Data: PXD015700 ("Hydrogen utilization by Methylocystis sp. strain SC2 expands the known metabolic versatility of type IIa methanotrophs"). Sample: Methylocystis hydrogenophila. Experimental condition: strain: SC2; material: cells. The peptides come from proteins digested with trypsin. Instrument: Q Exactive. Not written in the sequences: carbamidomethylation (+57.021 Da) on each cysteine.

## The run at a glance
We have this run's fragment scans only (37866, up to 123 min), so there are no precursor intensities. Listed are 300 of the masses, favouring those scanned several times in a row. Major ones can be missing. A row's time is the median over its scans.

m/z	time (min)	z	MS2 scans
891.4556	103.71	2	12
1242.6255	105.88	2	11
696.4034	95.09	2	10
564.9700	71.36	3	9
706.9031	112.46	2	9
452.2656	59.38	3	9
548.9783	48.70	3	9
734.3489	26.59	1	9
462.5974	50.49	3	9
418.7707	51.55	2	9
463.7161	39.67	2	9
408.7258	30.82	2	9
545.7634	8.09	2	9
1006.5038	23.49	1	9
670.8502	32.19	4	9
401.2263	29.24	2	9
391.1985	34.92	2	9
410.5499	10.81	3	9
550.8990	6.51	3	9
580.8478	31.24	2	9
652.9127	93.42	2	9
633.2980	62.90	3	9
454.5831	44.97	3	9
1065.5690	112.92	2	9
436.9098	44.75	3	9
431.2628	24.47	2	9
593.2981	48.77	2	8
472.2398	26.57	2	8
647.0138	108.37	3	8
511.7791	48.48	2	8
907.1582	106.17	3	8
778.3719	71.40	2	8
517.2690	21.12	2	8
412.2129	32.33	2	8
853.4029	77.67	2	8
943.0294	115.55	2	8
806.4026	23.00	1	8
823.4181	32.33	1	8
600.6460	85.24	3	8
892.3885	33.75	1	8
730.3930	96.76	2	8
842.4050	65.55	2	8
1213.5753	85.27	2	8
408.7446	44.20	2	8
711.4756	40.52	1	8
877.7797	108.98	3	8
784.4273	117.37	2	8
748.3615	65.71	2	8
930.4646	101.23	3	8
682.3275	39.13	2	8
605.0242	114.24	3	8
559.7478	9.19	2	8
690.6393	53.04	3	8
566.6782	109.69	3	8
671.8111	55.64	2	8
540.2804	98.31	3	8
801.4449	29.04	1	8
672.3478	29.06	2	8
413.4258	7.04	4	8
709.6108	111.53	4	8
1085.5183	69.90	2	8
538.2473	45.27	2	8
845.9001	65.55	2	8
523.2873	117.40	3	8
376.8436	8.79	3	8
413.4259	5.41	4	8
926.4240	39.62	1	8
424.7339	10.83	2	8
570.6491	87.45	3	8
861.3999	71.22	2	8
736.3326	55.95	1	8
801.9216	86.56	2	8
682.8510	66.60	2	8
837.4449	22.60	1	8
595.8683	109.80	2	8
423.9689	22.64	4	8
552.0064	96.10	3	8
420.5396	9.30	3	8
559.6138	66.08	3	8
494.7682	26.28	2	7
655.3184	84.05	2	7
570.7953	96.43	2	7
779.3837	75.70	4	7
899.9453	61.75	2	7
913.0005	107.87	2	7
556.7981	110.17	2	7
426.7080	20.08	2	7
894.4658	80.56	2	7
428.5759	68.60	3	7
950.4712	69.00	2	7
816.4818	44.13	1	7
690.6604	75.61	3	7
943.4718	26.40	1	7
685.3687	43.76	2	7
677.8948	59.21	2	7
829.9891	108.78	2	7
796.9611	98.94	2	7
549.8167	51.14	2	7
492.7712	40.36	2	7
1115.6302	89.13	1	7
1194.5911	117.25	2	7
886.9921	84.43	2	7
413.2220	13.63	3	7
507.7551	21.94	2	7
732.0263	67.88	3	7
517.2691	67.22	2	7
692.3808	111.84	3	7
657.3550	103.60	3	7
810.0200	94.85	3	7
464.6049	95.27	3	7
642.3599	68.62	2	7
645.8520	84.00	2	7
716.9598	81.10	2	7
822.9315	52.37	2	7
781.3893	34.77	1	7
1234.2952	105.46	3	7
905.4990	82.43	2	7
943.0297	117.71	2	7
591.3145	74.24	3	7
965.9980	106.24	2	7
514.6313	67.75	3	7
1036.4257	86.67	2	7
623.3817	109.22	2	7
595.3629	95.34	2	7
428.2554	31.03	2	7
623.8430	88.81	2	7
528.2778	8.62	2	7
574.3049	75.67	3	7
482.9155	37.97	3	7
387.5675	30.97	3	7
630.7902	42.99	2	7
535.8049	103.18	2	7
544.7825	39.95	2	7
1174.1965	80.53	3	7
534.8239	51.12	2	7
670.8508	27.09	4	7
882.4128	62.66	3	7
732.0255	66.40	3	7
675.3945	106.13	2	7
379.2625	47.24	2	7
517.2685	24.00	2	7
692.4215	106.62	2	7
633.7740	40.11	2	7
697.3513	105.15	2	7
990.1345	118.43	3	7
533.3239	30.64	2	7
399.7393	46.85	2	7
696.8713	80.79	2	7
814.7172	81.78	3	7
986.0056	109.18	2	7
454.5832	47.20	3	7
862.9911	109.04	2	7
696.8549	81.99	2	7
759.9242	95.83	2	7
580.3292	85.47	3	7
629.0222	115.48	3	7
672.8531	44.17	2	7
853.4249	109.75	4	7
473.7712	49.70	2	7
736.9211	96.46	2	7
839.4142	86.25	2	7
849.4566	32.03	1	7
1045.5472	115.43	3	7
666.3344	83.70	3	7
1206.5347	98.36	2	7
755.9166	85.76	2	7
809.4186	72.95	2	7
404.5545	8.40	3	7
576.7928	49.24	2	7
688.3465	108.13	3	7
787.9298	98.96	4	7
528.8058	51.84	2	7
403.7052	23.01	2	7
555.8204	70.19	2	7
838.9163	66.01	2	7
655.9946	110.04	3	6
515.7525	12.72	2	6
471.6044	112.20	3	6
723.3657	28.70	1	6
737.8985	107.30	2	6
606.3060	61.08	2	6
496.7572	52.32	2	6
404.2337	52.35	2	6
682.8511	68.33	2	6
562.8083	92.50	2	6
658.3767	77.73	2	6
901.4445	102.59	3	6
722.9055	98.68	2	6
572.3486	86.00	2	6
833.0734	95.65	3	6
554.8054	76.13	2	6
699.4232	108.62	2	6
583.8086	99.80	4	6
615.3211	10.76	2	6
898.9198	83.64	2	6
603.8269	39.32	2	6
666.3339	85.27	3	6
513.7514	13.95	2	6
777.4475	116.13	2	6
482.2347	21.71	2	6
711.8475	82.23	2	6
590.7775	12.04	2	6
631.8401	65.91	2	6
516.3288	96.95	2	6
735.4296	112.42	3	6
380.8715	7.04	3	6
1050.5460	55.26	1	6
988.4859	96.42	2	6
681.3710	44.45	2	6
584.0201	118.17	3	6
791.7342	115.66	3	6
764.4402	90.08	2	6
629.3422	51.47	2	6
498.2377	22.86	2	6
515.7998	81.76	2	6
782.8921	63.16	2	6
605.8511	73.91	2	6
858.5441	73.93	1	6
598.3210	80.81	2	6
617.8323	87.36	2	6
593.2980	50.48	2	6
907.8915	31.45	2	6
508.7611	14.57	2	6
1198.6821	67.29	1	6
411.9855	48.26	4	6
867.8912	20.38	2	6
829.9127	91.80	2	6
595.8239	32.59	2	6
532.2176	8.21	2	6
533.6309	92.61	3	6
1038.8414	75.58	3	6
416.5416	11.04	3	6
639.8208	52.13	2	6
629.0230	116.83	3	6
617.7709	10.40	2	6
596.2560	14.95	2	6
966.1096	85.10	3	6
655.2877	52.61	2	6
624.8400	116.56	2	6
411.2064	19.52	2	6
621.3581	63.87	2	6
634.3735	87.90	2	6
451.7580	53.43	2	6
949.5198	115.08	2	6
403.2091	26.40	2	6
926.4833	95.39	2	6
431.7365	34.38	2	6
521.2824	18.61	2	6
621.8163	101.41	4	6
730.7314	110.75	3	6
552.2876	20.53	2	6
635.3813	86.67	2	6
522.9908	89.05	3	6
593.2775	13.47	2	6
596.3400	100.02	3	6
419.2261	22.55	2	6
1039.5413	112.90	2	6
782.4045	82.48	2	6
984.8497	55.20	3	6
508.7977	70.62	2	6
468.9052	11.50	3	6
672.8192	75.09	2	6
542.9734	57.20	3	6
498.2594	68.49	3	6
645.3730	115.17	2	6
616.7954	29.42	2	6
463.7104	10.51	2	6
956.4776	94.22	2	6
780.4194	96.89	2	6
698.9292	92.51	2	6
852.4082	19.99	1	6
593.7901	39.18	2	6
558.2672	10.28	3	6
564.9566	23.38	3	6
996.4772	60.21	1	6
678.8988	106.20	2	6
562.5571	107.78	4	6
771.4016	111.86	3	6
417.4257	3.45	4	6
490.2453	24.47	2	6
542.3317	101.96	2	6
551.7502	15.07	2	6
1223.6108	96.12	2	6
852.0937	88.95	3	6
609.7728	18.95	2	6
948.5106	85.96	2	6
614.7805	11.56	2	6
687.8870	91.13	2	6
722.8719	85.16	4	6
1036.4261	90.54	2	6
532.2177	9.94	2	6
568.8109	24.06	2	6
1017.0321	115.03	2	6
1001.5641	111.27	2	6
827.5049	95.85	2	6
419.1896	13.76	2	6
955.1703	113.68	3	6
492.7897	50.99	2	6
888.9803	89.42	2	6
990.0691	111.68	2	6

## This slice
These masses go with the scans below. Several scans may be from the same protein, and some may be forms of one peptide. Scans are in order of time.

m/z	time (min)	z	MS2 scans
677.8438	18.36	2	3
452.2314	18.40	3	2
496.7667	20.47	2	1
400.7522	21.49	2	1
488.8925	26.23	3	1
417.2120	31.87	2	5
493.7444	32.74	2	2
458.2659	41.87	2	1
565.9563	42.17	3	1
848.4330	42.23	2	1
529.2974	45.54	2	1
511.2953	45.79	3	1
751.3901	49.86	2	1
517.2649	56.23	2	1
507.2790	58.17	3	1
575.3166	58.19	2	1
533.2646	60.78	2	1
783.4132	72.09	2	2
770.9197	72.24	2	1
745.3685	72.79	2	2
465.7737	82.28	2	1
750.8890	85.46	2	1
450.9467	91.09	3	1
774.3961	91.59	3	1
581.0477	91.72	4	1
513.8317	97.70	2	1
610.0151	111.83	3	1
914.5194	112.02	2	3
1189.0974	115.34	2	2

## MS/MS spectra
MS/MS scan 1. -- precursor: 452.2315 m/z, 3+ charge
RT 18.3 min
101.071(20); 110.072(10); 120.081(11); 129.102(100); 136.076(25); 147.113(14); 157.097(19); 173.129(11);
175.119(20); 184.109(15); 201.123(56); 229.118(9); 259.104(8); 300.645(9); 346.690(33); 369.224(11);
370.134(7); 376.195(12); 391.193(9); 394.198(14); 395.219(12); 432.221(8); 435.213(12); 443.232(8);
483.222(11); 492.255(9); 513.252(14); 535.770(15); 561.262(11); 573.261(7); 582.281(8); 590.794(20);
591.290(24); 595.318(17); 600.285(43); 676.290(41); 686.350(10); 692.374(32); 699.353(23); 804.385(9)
Suggested sequence: GVQSGNLVSHSNR
Estimated confidence: 99%
Not ruled out: none
Ion assignments: 175.12 y(1)+; 376.20 y(3)+; 513.25 y(4)+; 600.29 y(5)+; 300.65 y(5)++; 699.35 y(6)+; 492.26 y(9)++; 535.77 y(10)++; 157.10 b(2)+; 590.79 b(12)++; 591.29 y(11)-NH3++; 129.10 a(2)+; 259.10 int SGN; 101.07 Imm-Q; 110.07 Imm-H

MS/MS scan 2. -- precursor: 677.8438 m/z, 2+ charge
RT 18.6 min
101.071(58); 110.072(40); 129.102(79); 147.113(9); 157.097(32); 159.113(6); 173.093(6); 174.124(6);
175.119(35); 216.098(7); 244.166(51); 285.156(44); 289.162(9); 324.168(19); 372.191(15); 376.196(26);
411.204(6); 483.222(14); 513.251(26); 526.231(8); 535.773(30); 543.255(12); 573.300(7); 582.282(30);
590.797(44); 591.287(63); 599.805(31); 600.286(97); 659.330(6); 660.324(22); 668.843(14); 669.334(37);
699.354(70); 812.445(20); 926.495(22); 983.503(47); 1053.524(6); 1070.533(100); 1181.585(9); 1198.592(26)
Same neutral mass as scan 1, in a different charge state and at about the same time. The peaks in common include scan 1's b(2)+, b(12)++, y(1)+, y(3)+, y(4)+, y(5)+, y(6)+ and y(10)++.
Suggested sequence: GVQSGNLVSHSNR
Estimated confidence: 99%
Not ruled out: none
Ion assignments: 175.12 y(1)+; 289.16 y(2)+; 376.20 y(3)+; 513.25 y(4)+; 600.29 y(5)+; 699.35 y(6)+; 812.45 y(7)+; 926.50 y(8)+; 983.50 y(9)+; 1070.53 y(10)+; 535.77 y(10)++; 1198.59 y(11)+; 599.81 y(11)++; 157.10 b(2)+; 285.16 b(3)+; 372.19 b(4)+; 543.26 b(6)+; 590.80 b(12)++; 582.28 y(5)-H2O+; 1053.52 y(10)-NH3+; 1181.59 y(11)-NH3+; 591.29 y(11)-NH3++; 411.20 b(5)-H2O+; 526.23 b(6)-NH3+; 129.10 a(2)+; 668.84 precursor-H2O++; 669.33 precursor-NH3++; 216.10 int QS; 324.17 int VSH; 101.07 Imm-Q; 110.07 Imm-H

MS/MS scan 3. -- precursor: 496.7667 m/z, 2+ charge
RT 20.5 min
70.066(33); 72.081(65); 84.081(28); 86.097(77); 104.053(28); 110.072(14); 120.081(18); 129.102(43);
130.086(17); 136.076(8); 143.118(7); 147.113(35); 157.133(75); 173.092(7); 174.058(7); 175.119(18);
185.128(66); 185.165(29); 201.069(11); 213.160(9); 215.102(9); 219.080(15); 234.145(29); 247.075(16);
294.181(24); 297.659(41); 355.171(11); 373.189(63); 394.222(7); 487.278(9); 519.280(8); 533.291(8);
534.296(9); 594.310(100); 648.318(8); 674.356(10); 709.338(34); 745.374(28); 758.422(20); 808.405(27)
Suggested sequence: ALVDPNAHR
Estimated confidence: 95%
Not ruled out: none
Ion assignments: 175.12 y(1)+; 594.31 y(5)+; 297.66 y(5)++; 709.34 y(6)+; 355.17 y(6)++; 808.41 y(7)+; 185.13 b(2)+; 157.13 a(2)+; 185.17 int LV-CO; 213.16 int LV; 215.10 int VD; 70.07 Imm-P; 72.08 Imm-V; 86.10 Imm-L/I; 110.07 Imm-H

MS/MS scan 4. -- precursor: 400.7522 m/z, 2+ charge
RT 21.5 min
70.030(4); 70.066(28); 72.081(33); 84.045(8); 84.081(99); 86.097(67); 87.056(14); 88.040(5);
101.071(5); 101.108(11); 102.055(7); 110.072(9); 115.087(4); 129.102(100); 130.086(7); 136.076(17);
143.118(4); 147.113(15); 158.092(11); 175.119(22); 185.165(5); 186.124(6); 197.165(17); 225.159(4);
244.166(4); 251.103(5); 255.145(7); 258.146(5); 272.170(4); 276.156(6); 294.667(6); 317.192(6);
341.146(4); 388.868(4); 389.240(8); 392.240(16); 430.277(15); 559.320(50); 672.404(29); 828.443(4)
Suggested sequence: KIEIAAR
Estimated confidence: 99%
Not ruled out: none
Ion assignments: 175.12 y(1)+; 317.19 y(3)+; 430.28 y(4)+; 559.32 y(5)+; 672.40 y(6)+; 158.09 y(1)-NH3+; 225.16 b(2)-NH3+; 101.11 a(1)+; 392.24 precursor-NH3++; 84.05 Imm-E-H2O; 84.08 Imm-K-NH3; 86.10 Imm-L/I; 102.06 Imm-E

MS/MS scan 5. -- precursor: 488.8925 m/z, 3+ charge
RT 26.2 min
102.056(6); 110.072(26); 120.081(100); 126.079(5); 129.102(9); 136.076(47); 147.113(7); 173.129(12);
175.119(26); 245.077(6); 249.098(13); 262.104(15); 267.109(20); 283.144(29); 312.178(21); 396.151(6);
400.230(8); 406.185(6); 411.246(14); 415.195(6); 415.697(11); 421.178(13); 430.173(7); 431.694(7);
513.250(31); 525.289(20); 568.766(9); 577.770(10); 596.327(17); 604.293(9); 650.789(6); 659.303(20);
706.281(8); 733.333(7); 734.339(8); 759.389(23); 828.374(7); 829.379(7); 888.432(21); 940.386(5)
Suggested sequence: FYEHEYANVHR
Estimated confidence: 99%
Not ruled out: none
Ion assignments: 175.12 y(1)+; 312.18 y(2)+; 411.25 y(3)+; 525.29 y(4)+; 596.33 y(5)+; 759.39 y(6)+; 888.43 y(7)+; 513.25 y(8)++; 577.77 y(9)++; 659.30 y(10)++; 706.28 b(5)+; 940.39 b(7)+; 568.77 y(9)-H2O++; 650.79 y(10)-NH3++; 283.14 a(2)+; 249.10 int EH-H2O; 267.11 int EH; 396.15 int EHE; 430.17 int YEH; 102.06 Imm-E; 110.07 Imm-H; 120.08 Imm-F; 136.08 Imm-Y

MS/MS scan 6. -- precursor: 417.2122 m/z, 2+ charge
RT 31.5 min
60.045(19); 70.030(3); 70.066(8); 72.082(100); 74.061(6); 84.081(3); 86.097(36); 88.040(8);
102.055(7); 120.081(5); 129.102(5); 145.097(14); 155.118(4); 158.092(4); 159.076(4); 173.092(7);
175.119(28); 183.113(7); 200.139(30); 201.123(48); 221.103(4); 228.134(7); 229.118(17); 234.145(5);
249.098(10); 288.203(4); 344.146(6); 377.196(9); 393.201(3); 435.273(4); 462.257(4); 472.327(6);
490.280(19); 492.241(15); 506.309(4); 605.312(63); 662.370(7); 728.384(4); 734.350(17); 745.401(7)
Suggested sequence: none found

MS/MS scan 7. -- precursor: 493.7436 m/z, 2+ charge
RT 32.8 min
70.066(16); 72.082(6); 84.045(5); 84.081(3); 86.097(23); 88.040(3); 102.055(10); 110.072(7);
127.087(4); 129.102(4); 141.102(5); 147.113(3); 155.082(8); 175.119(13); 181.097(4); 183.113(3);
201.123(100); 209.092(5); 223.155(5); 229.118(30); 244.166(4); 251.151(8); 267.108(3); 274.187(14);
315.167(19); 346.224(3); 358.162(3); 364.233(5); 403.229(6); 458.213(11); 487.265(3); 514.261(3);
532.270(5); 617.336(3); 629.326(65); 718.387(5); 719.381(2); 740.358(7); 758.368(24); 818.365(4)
Suggested sequence: DIEPEEVR
Estimated confidence: 95%
Not ruled out: none
Ion assignments: 175.12 y(1)+; 274.19 y(2)+; 403.23 y(3)+; 532.27 y(4)+; 629.33 y(5)+; 315.17 y(5)++; 758.37 y(6)+; 229.12 b(2)+; 358.16 b(3)+; 514.26 y(4)-H2O+; 740.36 y(6)-H2O+; 88.04 a(1)+; 201.12 a(2)+; 70.07 Imm-P; 72.08 Imm-V; 84.05 Imm-E-H2O; 86.10 Imm-L/I; 102.06 Imm-E

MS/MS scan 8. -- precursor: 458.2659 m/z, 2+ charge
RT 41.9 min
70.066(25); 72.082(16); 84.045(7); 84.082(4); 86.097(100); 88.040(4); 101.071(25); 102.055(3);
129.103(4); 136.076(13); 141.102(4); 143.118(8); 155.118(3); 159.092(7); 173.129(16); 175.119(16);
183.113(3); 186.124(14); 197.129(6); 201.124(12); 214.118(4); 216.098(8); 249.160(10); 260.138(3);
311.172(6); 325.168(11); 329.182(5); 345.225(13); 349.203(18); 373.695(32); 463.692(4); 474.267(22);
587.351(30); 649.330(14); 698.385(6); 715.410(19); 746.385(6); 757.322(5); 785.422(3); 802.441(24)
Suggested sequence: LSQIEGLR
Estimated confidence: 99%
Not ruled out: none
Ion assignments: 175.12 y(1)+; 345.23 y(3)+; 474.27 y(4)+; 587.35 y(5)+; 715.41 y(6)+; 802.44 y(7)+; 201.12 b(2)+; 329.18 b(3)+; 698.39 y(6)-NH3+; 349.20 y(6)-H2O++; 785.42 y(7)-NH3+; 183.11 b(2)-H2O+; 311.17 b(3)-H2O+; 173.13 a(2)+; 216.10 int SQ; 84.05 Imm-E-H2O; 86.10 Imm-L/I; 101.07 Imm-Q; 102.06 Imm-E

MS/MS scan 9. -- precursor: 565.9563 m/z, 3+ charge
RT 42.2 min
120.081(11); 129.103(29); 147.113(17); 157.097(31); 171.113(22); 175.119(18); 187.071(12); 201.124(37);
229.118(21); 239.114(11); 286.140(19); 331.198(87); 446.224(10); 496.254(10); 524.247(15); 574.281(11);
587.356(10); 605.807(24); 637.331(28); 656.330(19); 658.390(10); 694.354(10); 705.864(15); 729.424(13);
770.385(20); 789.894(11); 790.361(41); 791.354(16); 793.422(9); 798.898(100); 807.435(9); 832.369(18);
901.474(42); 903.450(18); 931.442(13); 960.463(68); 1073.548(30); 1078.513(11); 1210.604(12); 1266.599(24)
Suggested sequence: VGEVTHLGISEQDPSK
Estimated confidence: 99%
Not ruled out: none
Ion assignments: 147.11 y(1)+; 331.20 y(3)+; 446.22 y(4)+; 574.28 y(5)+; 790.36 y(7)+; 903.45 y(8)+; 960.46 y(9)+; 1073.55 y(10)+; 1210.60 y(11)+; 605.81 y(11)++; 656.33 y(12)++; 705.86 y(13)++; 770.39 y(14)++; 798.90 y(15)++; 157.10 b(2)+; 286.14 b(3)+; 793.42 b(8)+; 789.89 y(15)-H2O++; 129.10 a(2)+; 171.11 int LG; 187.07 int GE; 201.12 int VT; 239.11 int TH
Looks chimeric with: VEGDAAALVER, 2+, precursor 565.30. Ions: 175.12 y(1)+; 229.12 b(2)+; 587.36 y(5)+; 658.39 y(6)+; 729.42 y(7)+; 901.47 y(9)+

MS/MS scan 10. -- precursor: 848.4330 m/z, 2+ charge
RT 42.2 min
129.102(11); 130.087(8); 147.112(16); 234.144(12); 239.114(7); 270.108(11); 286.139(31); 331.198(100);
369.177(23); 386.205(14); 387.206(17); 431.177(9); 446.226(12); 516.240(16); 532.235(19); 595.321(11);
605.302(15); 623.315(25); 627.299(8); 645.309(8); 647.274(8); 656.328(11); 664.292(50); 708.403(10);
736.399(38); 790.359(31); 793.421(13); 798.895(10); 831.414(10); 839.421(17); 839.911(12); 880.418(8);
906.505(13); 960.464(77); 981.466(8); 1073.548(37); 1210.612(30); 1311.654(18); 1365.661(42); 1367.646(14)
The same neutral mass as scan 9, in a different charge state and at about the same time. Recurring here: scan 9's y(3)+, y(4)+, y(7)+, y(9)+, y(10)+, y(11)+, y(12)++ and y(15)++.
Suggested sequence: VGEVTHLGISEQDPSK
Estimated confidence: 99%
Not ruled out: none
Ion assignments: 147.11 y(1)+; 234.14 y(2)+; 331.20 y(3)+; 446.23 y(4)+; 790.36 y(7)+; 960.46 y(9)+; 1073.55 y(10)+; 1210.61 y(11)+; 1311.65 y(12)+; 656.33 y(12)++; 798.90 y(15)++; 286.14 b(3)+; 623.32 b(6)+; 736.40 b(7)+; 793.42 b(8)+; 906.51 b(9)+; 1365.66 b(13)+; 130.09 y(1)-NH3+; 605.30 b(6)-H2O+; 129.10 a(2)+; 595.32 a(6)+; 708.40 a(7)+; 839.42 precursor-H2O++; 839.91 precursor-NH3++; 239.11 int TH

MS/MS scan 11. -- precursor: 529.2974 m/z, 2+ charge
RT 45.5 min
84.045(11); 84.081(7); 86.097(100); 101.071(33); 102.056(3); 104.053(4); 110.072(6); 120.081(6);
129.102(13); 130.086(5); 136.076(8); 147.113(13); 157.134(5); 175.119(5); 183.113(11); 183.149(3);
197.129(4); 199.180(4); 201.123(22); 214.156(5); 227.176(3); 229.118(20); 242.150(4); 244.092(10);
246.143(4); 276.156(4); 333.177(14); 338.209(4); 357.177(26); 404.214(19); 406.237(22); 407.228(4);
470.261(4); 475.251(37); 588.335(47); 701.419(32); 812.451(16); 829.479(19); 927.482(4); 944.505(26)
Suggested sequence: LDQLLAAGEK
Estimated confidence: 99%
Not ruled out: none
Ion assignments: 147.11 y(1)+; 276.16 y(2)+; 333.18 y(3)+; 404.21 y(4)+; 475.25 y(5)+; 588.34 y(6)+; 701.42 y(7)+; 829.48 y(8)+; 944.51 y(9)+; 229.12 b(2)+; 357.18 b(3)+; 470.26 b(4)+; 129.10 y(1)-H2O+; 130.09 y(1)-NH3+; 812.45 y(8)-NH3+; 406.24 y(8)-H2O++; 927.48 y(9)-NH3+; 201.12 a(2)+; 199.18 int LL-CO; 214.16 int QL-CO; 227.18 int LL; 242.15 int QL; 244.09 int DQ; 84.05 Imm-E-H2O; 84.08 Imm-K-NH3; 86.10 Imm-L/I; 101.07 Imm-Q; 102.06 Imm-E

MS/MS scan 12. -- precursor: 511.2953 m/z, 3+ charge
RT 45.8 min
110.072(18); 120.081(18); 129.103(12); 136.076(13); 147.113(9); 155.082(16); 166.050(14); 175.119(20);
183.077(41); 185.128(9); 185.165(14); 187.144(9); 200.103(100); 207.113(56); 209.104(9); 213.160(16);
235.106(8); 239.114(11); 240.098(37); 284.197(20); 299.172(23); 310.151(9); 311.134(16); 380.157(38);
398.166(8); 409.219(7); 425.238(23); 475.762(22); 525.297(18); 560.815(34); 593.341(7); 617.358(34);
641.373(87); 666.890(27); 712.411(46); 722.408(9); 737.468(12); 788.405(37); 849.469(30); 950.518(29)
Suggested sequence: AQVLAVTHAPQVAAR
Estimated confidence: 99%
Not ruled out: none
Ion assignments: 175.12 y(1)+; 641.37 y(6)+; 712.41 y(7)+; 849.47 y(8)+; 425.24 y(8)++; 950.52 y(9)+; 475.76 y(9)++; 525.30 y(10)++; 560.82 y(11)++; 617.36 y(12)++; 666.89 y(13)++; 200.10 b(2)+; 299.17 b(3)+; 722.41 y(14)-NH3++; 183.08 b(2)-NH3+; 185.13 int LA; 185.17 int VL-CO; 209.10 int HA; 213.16 int VL; 239.11 int TH; 284.20 int VLA; 310.15 int THA; 409.22 int AVTH; 110.07 Imm-H

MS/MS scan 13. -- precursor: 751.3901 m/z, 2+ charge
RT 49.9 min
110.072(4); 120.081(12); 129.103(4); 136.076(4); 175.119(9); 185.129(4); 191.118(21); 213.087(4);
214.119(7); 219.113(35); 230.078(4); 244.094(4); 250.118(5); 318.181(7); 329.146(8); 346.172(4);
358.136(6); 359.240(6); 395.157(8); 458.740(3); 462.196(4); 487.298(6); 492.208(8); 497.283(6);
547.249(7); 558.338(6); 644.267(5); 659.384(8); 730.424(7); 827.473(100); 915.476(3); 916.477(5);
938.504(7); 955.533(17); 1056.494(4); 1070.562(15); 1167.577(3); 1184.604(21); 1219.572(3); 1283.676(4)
Suggested sequence: AFVNDQPATAQALR
Estimated confidence: 99%
Not ruled out: none
Ion assignments: 175.12 y(1)+; 359.24 y(3)+; 487.30 y(4)+; 558.34 y(5)+; 659.38 y(6)+; 730.42 y(7)+; 827.47 y(8)+; 955.53 y(9)+; 1070.56 y(10)+; 1184.60 y(11)+; 1283.68 y(12)+; 219.11 b(2)+; 318.18 b(3)+; 547.25 b(5)+; 938.50 y(9)-NH3+; 1167.58 y(11)-NH3+; 191.12 a(2)+; 185.13 int AL; 214.12 int VN; 230.08 int ND; 244.09 int DQ; 329.15 int VND; 358.14 int NDQ; 120.08 Imm-F

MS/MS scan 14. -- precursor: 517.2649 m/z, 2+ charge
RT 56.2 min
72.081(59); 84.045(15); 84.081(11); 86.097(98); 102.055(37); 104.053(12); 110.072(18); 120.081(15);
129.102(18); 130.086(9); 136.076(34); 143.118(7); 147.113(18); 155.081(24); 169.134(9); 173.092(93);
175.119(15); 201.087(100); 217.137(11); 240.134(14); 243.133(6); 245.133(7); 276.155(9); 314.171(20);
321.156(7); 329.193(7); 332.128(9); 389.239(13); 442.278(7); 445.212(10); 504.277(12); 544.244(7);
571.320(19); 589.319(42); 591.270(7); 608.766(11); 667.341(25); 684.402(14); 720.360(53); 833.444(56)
Suggested sequence: AELMAELEK
Estimated confidence: 99%
Not ruled out: none
Ion assignments: 147.11 y(1)+; 276.16 y(2)+; 389.24 y(3)+; 589.32 y(5)+; 720.36 y(6)+; 833.44 y(7)+; 201.09 b(2)+; 314.17 b(3)+; 445.21 b(4)+; 129.10 y(1)-H2O+; 130.09 y(1)-NH3+; 173.09 a(2)+; 217.14 int LM-CO; 243.13 int EL; 245.13 int LM; 332.13 int MAE; 84.05 Imm-E-H2O; 84.08 Imm-K-NH3; 86.10 Imm-L/I; 102.06 Imm-E; 104.05 Imm-M

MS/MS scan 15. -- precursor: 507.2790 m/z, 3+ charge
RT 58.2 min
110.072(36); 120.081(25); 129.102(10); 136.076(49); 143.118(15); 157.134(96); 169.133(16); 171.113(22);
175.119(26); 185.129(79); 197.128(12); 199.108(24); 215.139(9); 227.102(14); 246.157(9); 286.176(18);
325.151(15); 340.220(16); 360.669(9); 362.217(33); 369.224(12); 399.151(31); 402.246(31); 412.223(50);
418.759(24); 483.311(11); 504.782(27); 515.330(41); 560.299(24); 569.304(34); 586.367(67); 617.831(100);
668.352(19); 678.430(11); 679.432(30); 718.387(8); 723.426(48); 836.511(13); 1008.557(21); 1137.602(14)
Suggested sequence: ALTPEGDIHALGVAR
Estimated confidence: 99%
Not ruled out: none
Ion assignments: 175.12 y(1)+; 246.16 y(2)+; 402.25 y(4)+; 515.33 y(5)+; 586.37 y(6)+; 723.43 y(7)+; 362.22 y(7)++; 836.51 y(8)+; 418.76 y(8)++; 1008.56 y(10)+; 504.78 y(10)++; 1137.60 y(11)+; 617.83 y(12)++; 412.22 y(12)+++; 668.35 y(13)++; 185.13 b(2)+; 286.18 b(3)+; 560.30 y(11)-H2O++; 157.13 a(2)+; 143.12 int LG-CO; 171.11 int LG; 197.13 int LT-H2O; 199.11 int TP; 215.14 int LT; 227.10 int PE; 399.15 int PEGD; 110.07 Imm-H

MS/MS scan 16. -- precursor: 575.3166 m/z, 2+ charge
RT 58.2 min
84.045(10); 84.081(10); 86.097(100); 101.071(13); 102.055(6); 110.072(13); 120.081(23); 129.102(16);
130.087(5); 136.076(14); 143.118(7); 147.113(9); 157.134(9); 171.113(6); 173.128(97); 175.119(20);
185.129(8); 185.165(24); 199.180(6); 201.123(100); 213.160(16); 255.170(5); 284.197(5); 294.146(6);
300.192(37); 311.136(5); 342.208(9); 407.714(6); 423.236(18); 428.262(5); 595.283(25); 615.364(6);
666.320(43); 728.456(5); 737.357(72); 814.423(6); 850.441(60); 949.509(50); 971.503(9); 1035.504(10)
Suggested sequence: TVVLAAGDTFR
Estimated confidence: 99%
Not ruled out: none
Ion assignments: 175.12 y(1)+; 423.24 y(3)+; 595.28 y(5)+; 666.32 y(6)+; 737.36 y(7)+; 850.44 y(8)+; 949.51 y(9)+; 201.12 b(2)+; 300.19 b(3)+; 173.13 a(2)+; 157.13 int LA-CO; 185.13 int LA; 185.17 int VL-CO; 213.16 int VL; 284.20 int VLA; 86.10 Imm-L/I; 120.08 Imm-F

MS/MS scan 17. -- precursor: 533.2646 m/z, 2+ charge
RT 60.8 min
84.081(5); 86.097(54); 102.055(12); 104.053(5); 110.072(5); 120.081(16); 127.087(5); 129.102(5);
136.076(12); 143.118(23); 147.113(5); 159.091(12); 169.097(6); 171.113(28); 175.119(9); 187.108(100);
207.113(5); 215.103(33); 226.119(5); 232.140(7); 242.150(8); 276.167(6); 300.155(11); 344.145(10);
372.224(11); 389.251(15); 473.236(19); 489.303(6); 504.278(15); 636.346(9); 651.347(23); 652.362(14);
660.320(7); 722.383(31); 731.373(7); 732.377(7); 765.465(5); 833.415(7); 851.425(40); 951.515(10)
Suggested sequence: DVEAFDLTR
Estimated confidence: 99%
Not ruled out: none
Ion assignments: 175.12 y(1)+; 276.17 y(2)+; 389.25 y(3)+; 504.28 y(4)+; 651.35 y(5)+; 722.38 y(6)+; 851.43 y(7)+; 215.10 b(2)+; 344.15 b(3)+; 372.22 y(3)-NH3+; 833.42 y(7)-H2O+; 187.11 a(2)+; 300.16 int VEA; 86.10 Imm-L/I; 102.06 Imm-E; 120.08 Imm-F

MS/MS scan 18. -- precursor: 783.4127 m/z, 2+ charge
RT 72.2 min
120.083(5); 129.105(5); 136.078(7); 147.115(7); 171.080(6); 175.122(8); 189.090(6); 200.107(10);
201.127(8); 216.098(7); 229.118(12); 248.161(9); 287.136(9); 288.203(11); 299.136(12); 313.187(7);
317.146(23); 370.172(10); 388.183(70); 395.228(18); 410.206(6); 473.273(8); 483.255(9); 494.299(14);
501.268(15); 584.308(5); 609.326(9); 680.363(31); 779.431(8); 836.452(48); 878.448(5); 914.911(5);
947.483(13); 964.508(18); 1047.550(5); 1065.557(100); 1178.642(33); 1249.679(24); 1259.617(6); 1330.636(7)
Suggested sequence: TSQAITQGVADVFTK
Estimated confidence: 99%
Not ruled out: none
Ion assignments: 147.12 y(1)+; 248.16 y(2)+; 395.23 y(3)+; 494.30 y(4)+; 609.33 y(5)+; 680.36 y(6)+; 779.43 y(7)+; 836.45 y(8)+; 964.51 y(9)+; 1065.56 y(10)+; 1178.64 y(11)+; 1249.68 y(12)+; 317.15 b(3)+; 388.18 b(4)+; 501.27 b(5)+; 947.48 y(9)-NH3+; 1047.55 y(10)-H2O+; 299.14 b(3)-H2O+; 370.17 b(4)-H2O+; 483.26 b(5)-H2O+; 584.31 b(6)-H2O+; 473.27 a(5)+; 216.10 int SQ; 287.14 int SQA; 313.19 int QAI; 120.08 Imm-F

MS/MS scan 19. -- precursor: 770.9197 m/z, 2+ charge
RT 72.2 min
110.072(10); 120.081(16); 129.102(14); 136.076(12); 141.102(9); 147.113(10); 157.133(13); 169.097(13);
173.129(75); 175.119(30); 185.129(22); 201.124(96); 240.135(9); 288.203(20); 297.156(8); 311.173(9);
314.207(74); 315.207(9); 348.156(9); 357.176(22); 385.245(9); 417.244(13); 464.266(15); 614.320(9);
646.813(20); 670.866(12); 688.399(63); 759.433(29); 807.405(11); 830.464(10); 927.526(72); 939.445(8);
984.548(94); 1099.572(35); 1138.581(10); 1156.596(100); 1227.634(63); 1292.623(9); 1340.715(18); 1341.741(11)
Suggested sequence: not identified

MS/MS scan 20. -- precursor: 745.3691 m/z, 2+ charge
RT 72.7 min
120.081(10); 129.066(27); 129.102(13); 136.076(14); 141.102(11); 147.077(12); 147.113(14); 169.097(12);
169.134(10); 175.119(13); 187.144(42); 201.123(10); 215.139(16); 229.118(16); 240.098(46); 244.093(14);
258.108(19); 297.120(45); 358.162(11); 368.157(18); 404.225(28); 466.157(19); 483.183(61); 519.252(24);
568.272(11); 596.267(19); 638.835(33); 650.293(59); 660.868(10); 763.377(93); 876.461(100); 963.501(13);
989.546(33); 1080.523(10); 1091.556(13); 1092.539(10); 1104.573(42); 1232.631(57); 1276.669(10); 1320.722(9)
Suggested sequence: EQGADILLMDTAGR
Estimated confidence: 99%
Not ruled out: none
Ion assignments: 175.12 y(1)+; 404.23 y(4)+; 519.25 y(5)+; 650.29 y(6)+; 763.38 y(7)+; 876.46 y(8)+; 989.55 y(9)+; 1104.57 y(10)+; 1232.63 y(12)+; 258.11 b(2)+; 240.10 b(2)-H2O+; 297.12 b(3)-H2O+; 368.16 b(4)-H2O+; 483.18 b(5)-H2O+; 596.27 b(6)-H2O+; 129.07 int GA; 201.12 int DI-CO; 229.12 int DI; 244.09 int GAD

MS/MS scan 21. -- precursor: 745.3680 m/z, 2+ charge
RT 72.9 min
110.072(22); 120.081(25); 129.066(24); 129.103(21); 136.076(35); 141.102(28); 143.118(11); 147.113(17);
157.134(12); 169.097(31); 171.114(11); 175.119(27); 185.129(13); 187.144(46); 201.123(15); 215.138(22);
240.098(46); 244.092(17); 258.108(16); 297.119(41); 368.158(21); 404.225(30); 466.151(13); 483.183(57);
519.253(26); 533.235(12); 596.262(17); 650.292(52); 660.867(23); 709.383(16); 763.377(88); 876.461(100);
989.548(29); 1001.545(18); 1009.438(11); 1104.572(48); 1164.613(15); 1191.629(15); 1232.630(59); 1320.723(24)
The same precursor as scan 20 and at about the same time. The peaks in common include scan 20's y(4)+, y(5)+, y(6)+, y(7)+, y(8)+, y(9)+, y(10)+ and y(12)+.
Suggested sequence: EQGADILLMDTAGR
Estimated confidence: 99%
Not ruled out: none
Ion assignments: 175.12 y(1)+; 404.23 y(4)+; 519.25 y(5)+; 650.29 y(6)+; 763.38 y(7)+; 876.46 y(8)+; 989.55 y(9)+; 1104.57 y(10)+; 1232.63 y(12)+; 258.11 b(2)+; 240.10 b(2)-H2O+; 297.12 b(3)-H2O+; 368.16 b(4)-H2O+; 483.18 b(5)-H2O+; 596.26 b(6)-H2O+; 129.07 int GA; 244.09 int GAD

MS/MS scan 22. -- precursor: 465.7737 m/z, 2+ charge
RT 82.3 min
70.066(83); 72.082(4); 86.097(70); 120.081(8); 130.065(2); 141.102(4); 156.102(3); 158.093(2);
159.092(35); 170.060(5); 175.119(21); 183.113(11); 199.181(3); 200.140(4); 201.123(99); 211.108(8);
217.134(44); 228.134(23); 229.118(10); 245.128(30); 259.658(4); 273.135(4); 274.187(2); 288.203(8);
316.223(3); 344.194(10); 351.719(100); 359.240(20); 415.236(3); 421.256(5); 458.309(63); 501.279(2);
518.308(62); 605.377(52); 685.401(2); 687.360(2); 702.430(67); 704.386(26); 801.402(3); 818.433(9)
Suggested sequence: DIPFVALR
Estimated confidence: 99%
Not ruled out: none
Ion assignments: 175.12 y(1)+; 288.20 y(2)+; 359.24 y(3)+; 458.31 y(4)+; 605.38 y(5)+; 702.43 y(6)+; 351.72 y(6)++; 229.12 b(2)+; 158.09 y(1)-NH3+; 685.40 y(6)-NH3+; 211.11 b(2)-H2O+; 201.12 a(2)+; 217.13 int PF-CO; 245.13 int PF; 415.24 int PFVA; 70.07 Imm-P; 72.08 Imm-V; 86.10 Imm-L/I; 120.08 Imm-F
Looks chimeric with: LNWPFVR, 2+, precursor 466.26. Ions: 228.13 b(2)+; 274.19 y(2)+; 421.26 y(3)+; 518.31 y(4)+; 704.39 y(5)+; 818.43 y(6)+

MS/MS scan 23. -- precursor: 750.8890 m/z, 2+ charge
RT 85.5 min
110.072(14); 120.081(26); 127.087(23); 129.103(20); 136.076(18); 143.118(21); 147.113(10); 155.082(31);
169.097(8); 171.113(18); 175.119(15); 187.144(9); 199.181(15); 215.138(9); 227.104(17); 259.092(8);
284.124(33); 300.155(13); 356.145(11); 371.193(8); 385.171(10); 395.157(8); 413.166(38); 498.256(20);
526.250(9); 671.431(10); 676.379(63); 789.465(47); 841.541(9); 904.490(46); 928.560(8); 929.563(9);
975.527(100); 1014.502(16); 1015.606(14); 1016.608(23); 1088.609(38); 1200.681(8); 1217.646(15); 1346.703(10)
Suggested sequence: GPEEIADLPAYLGR
Estimated confidence: 99%
Not ruled out: none
Ion assignments: 175.12 y(1)+; 676.38 y(6)+; 789.47 y(7)+; 904.49 y(8)+; 975.53 y(9)+; 1088.61 y(10)+; 1217.65 y(11)+; 1346.70 y(12)+; 155.08 b(2)+; 284.12 b(3)+; 413.17 b(4)+; 526.25 b(5)+; 395.16 b(4)-H2O+; 127.09 a(2)+; 385.17 a(4)+; 498.26 a(5)+; 143.12 int LG-CO; 169.10 int PA; 171.11 int LG; 227.10 int PE; 259.09 int EE; 300.16 int IAD; 356.15 int PEE; 136.08 Imm-Y

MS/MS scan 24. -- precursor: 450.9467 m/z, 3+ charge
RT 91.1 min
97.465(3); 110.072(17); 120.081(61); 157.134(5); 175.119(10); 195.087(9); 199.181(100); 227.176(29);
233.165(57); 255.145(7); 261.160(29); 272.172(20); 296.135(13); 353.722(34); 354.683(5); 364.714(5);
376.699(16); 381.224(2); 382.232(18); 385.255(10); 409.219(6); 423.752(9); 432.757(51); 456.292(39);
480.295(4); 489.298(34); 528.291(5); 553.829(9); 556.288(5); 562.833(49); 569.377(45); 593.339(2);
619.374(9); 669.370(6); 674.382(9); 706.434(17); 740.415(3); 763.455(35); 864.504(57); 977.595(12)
Suggested sequence: LLFLTGHLALPR
Estimated confidence: 99%
Not ruled out: none
Ion assignments: 175.12 y(1)+; 272.17 y(2)+; 385.26 y(3)+; 456.29 y(4)+; 569.38 y(5)+; 706.43 y(6)+; 353.72 y(6)++; 763.46 y(7)+; 382.23 y(7)++; 864.50 y(8)+; 432.76 y(8)++; 977.60 y(9)+; 489.30 y(9)++; 562.83 y(10)++; 619.37 y(11)++; 227.18 b(2)+; 255.15 y(2)-NH3+; 423.75 y(8)-H2O++; 480.30 y(9)-H2O++; 553.83 y(10)-H2O++; 199.18 a(2)+; 195.09 int GH; 233.17 int LF-CO; 261.16 int LF; 296.14 int TGH; 409.22 int LTGH; 110.07 Imm-H; 120.08 Imm-F

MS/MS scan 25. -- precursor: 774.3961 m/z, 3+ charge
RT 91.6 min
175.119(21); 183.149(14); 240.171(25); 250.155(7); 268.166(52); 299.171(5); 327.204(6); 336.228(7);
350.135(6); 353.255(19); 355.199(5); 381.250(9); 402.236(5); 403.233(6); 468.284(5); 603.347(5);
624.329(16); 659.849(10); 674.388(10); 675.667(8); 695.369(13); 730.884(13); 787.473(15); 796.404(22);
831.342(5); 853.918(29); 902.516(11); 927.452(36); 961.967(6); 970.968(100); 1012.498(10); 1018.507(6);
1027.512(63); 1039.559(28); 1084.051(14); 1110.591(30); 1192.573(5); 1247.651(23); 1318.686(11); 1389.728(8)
Suggested sequence: GPILSFDMAAAHAHDIATVIDR
Estimated confidence: 99%
Not ruled out: none
Ion assignments: 175.12 y(1)+; 403.23 y(3)+; 603.35 y(5)+; 674.39 y(6)+; 787.47 y(7)+; 1039.56 y(9)+; 1110.59 y(10)+; 1247.65 y(11)+; 624.33 y(11)++; 1318.69 y(12)+; 659.85 y(12)++; 1389.73 y(13)+; 695.37 y(13)++; 730.88 y(14)++; 796.40 y(15)++; 853.92 y(16)++; 927.45 y(17)++; 970.97 y(18)++; 1027.51 y(19)++; 1084.05 y(20)++; 268.17 b(3)+; 381.25 b(4)+; 468.28 b(5)+; 961.97 y(18)-H2O++; 1018.51 y(19)-H2O++; 250.16 b(3)-H2O+; 240.17 a(3)+; 353.26 a(4)+; 350.14 int SFD

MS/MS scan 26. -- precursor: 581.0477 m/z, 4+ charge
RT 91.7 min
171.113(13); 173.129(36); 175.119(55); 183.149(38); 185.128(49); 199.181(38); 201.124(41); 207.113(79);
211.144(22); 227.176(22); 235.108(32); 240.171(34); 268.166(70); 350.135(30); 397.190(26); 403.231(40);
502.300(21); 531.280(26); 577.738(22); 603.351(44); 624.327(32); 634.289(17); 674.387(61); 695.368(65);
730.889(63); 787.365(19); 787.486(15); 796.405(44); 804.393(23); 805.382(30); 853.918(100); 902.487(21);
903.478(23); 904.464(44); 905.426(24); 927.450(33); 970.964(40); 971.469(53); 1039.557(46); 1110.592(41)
Same neutral mass as scan 25, in a different charge state and at about the same time. The peaks in common include that scan's y(10)+, y(11)++, y(13)++, y(14)++, y(15)++, y(16)++, y(17)++ and y(18)++.
Suggested sequence: GPILSFDMAAAHAHDIATVIDR
Estimated confidence: 99%
Not ruled out: none
Ion assignments: 175.12 y(1)+; 403.23 y(3)+; 502.30 y(4)+; 603.35 y(5)+; 674.39 y(6)+; 902.49 y(8)+; 1039.56 y(9)+; 1110.59 y(10)+; 624.33 y(11)++; 695.37 y(13)++; 730.89 y(14)++; 796.41 y(15)++; 531.28 y(15)+++; 853.92 y(16)++; 927.45 y(17)++; 970.96 y(18)++; 268.17 b(3)+; 240.17 a(3)+; 173.13 int LS-CO; 183.15 int PI-CO; 185.13 int IA; 199.18 int IL-CO; 201.12 int LS; 207.11 int SF-CO; 211.14 int PI; 227.18 int IL; 235.11 int SF; 350.14 int SFD; 971.47 y(18)++ isotope

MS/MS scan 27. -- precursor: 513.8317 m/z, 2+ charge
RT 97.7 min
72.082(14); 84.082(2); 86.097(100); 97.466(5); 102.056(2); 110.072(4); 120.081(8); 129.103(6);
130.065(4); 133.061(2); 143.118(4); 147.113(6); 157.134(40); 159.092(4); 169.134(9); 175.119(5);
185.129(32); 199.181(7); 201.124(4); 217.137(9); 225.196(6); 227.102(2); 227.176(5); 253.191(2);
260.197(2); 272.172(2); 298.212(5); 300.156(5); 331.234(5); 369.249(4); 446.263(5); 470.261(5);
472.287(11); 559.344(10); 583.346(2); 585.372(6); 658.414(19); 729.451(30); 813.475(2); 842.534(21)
Suggested sequence: ALIAVLDALK
Estimated confidence: 99%
Not ruled out: none
Ion assignments: 147.11 y(1)+; 260.20 y(2)+; 331.23 y(3)+; 446.26 y(4)+; 559.34 y(5)+; 658.41 y(6)+; 729.45 y(7)+; 842.53 y(8)+; 185.13 b(2)+; 298.21 b(3)+; 369.25 b(4)+; 129.10 y(1)-H2O+; 157.13 a(2)+; 199.18 int LI-CO; 227.18 int LI; 300.16 int LDA; 72.08 Imm-V; 84.08 Imm-K-NH3; 86.10 Imm-L/I

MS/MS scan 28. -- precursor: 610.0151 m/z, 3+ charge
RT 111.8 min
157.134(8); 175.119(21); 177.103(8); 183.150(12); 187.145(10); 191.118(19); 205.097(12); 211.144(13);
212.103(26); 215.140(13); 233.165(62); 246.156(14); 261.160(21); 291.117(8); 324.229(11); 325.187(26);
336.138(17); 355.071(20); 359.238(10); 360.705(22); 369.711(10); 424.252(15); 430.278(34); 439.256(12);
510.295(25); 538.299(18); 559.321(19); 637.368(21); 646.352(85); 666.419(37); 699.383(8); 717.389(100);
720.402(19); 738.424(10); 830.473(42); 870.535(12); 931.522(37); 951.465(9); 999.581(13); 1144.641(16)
Suggested sequence: FLPNLVNVTLASEALAR
Estimated confidence: 99%
Not ruled out: none
Ion assignments: 175.12 y(1)+; 246.16 y(2)+; 359.24 y(3)+; 430.28 y(4)+; 559.32 y(5)+; 646.35 y(6)+; 717.39 y(7)+; 830.47 y(8)+; 931.52 y(9)+; 1144.64 y(11)+; 261.16 b(2)+; 699.38 y(7)-H2O+; 233.17 a(2)+; 183.15 int LP-CO; 187.15 int TL-CO; 211.14 int LP; 212.10 int PN; 215.14 int TL; 325.19 int LPN; 424.25 int PNLV; 538.30 int PNLVN; 637.37 int PNLVNV

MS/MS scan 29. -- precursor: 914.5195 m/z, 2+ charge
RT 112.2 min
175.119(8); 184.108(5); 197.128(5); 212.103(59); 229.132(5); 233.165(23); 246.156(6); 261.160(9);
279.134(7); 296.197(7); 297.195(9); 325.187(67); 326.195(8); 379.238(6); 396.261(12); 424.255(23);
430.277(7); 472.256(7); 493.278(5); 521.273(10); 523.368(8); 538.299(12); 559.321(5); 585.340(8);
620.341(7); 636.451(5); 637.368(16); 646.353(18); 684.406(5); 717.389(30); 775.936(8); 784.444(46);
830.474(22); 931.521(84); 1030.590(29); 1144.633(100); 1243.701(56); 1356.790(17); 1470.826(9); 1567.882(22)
The same neutral mass as scan 28, in a different charge state and at about the same time. The peaks in common include scan 28's y(2)+, y(4)+, y(5)+, y(6)+, y(7)+, y(8)+, y(9)+ and y(11)+.
Suggested sequence: FLPNLVNVTLASEALAR
Estimated confidence: 99%
Not ruled out: none
Ion assignments: 175.12 y(1)+; 246.16 y(2)+; 430.28 y(4)+; 559.32 y(5)+; 646.35 y(6)+; 717.39 y(7)+; 830.47 y(8)+; 931.52 y(9)+; 1030.59 y(10)+; 1144.63 y(11)+; 1243.70 y(12)+; 1356.79 y(13)+; 1470.83 y(14)+; 1567.88 y(15)+; 784.44 y(15)++; 261.16 b(2)+; 472.26 b(4)+; 585.34 b(5)+; 684.41 b(6)+; 229.13 y(2)-NH3+; 775.94 y(15)-NH3++; 233.17 a(2)+; 184.11 int PN-CO; 212.10 int PN; 325.19 int LPN; 424.26 int PNLV; 538.30 int PNLVN; 637.37 int PNLVNV

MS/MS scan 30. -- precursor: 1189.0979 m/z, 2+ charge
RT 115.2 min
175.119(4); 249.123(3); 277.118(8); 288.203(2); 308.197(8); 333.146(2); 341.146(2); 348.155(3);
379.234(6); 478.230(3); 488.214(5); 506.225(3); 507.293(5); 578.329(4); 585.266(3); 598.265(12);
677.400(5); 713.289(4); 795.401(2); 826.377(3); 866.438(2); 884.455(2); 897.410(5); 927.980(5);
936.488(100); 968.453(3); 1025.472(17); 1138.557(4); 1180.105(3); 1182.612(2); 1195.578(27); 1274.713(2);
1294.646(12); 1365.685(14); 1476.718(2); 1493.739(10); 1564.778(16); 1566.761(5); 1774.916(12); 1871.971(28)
Suggested sequence: FEAGTPPIAQAVGLGAALDYMER
Estimated confidence: 99%
Not ruled out: none
Ion assignments: 175.12 y(1)+; 598.27 y(4)+; 713.29 y(5)+; 826.38 y(6)+; 897.41 y(7)+; 968.45 y(8)+; 1025.47 y(9)+; 1138.56 y(10)+; 1195.58 y(11)+; 1294.65 y(12)+; 1365.69 y(13)+; 1493.74 y(14)+; 1564.78 y(15)+; 1774.92 y(17)+; 1871.97 y(18)+; 936.49 y(18)++; 277.12 b(2)+; 348.16 b(3)+; 506.23 b(5)+; 884.46 b(9)+; 1182.61 b(12)+; 1476.72 y(14)-NH3+; 927.98 y(18)-NH3++; 488.21 b(5)-H2O+; 585.27 b(6)-H2O+; 795.40 b(8)-H2O+; 866.44 b(9)-H2O+; 249.12 a(2)+; 478.23 a(5)+; 308.20 int PPI; 379.23 int PPIA; 507.29 int PPIAQ; 578.33 int PPIAQA

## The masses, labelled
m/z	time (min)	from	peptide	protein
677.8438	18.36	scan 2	GVQSGNLVSHSNR	rpmB
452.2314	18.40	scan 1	GVQSGNLVSHSNR	rpmB
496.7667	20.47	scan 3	ALVDPNAHR	recN
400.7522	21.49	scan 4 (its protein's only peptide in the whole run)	KIEIAAR	Heat-shock protein Hsp20 (A0A3G8M7V7) (rests on one peptide)
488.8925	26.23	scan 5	FYEHEYANVHR	Cysteine desulfurase (A0A3G8M3C7)
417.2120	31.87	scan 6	no label	-
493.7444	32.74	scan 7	DIEPEEVR	ftsY
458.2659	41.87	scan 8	LSQIEGLR	Cysteine desulfurase (A0A3G8M3C7)
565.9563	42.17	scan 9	VGEVTHLGISEQDPSK	MCE family protein (A0ABX6EKI5)
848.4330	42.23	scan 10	VGEVTHLGISEQDPSK	MCE family protein (A0ABX6EKI5)
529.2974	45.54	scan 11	LDQLLAAGEK	MCE family protein (A0ABX6EKI5)
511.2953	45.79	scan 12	AQVLAVTHAPQVAAR	recN
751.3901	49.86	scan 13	AFVNDQPATAQALR	recN
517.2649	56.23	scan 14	AELMAELEK	ftsY
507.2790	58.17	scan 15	ALTPEGDIHALGVAR	Phosphorylase (A0A3G8M0G1)
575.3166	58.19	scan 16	TVVLAAGDTFR	ftsY
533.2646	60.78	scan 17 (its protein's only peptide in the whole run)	DVEAFDLTR	Creatininase family protein (A0ABX6EHN9) (rests on one peptide)
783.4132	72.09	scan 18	TSQAITQGVADVFTK	ftsY
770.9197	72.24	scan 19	no label	-
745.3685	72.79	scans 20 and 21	EQGADILLMDTAGR	ftsY
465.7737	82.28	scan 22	DIPFVALR	Phosphorylase (A0A3G8M0G1)
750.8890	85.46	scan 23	GPEEIADLPAYLGR	Dihydropteroate synthase (A0A3G8M5P3)
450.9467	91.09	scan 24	LLFLTGHLALPR	Dihydropteroate synthase (A0A3G8M5P3)
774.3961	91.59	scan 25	GPILSFDMAAAHAHDIATVIDR	Cysteine desulfurase (A0A3G8M3C7)
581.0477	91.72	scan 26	GPILSFDMAAAHAHDIATVIDR	Cysteine desulfurase (A0A3G8M3C7)
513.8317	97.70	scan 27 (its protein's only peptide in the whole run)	ALIAVLDALK	Type II toxin-antitoxin system HicB family antitoxin (A0ABX6EJ62) (rests on one peptide)
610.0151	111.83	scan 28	FLPNLVNVTLASEALAR	rpmB
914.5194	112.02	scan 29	FLPNLVNVTLASEALAR	rpmB
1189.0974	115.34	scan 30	FEAGTPPIAQAVGLGAALDYMER	Cysteine desulfurase (A0A3G8M3C7)

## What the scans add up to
- Scans 1, 2, 28 and 29: 2 peptides of Large ribosomal subunit protein bL28 (rpmB, A0A3G8M5M3, Methylocystis rosea). These scans cover residues 11-23 and 29-45 of its 97 residues.
- Scans 3, 12 and 13: 3 peptides of DNA repair protein RecN (recN, A0A3G8M4S2, Methylocystis rosea). These scans cover residues 105-118, 135-143 and 483-497 of its 559 residues.
- Scans 5, 8, 25, 26 and 30: 4 peptides of Cysteine desulfurase (EHO51_06795, A0A3G8M3C7, Methylocystis rosea). These scans cover residues 54-64, 281-303, 324-331 and 340-361 of its 414 residues.
- Scans 7, 14, 16, 18, 20 and 21: 5 peptides of Signal recognition particle receptor FtsY (ftsY, A0A3G8M0T4, Methylocystis rosea). These scans cover residues 57-71, 111-118, 174-184, 224-237 and 242-250 of its 354 residues.
- Scans 9, 10 and 11: 2 peptides of MCE family protein (F7D13_10395, A0ABX6EKI5, Methylocystis rosea). These scans cover residues 63-78 and 214-223 of its 300 residues.
- Scans 15 and 22: 2 peptides of Phosphorylase (EHO51_00725, A0A3G8M0G1, Methylocystis rosea). These scans cover residues 161-168 and 185-199 of its 243 residues.
- Scans 23 and 24: 2 peptides of Dihydropteroate synthase (EHO51_11420, A0A3G8M5P3, Methylocystis rosea). These scans cover residues 5-16 and 86-99 of its 473 residues.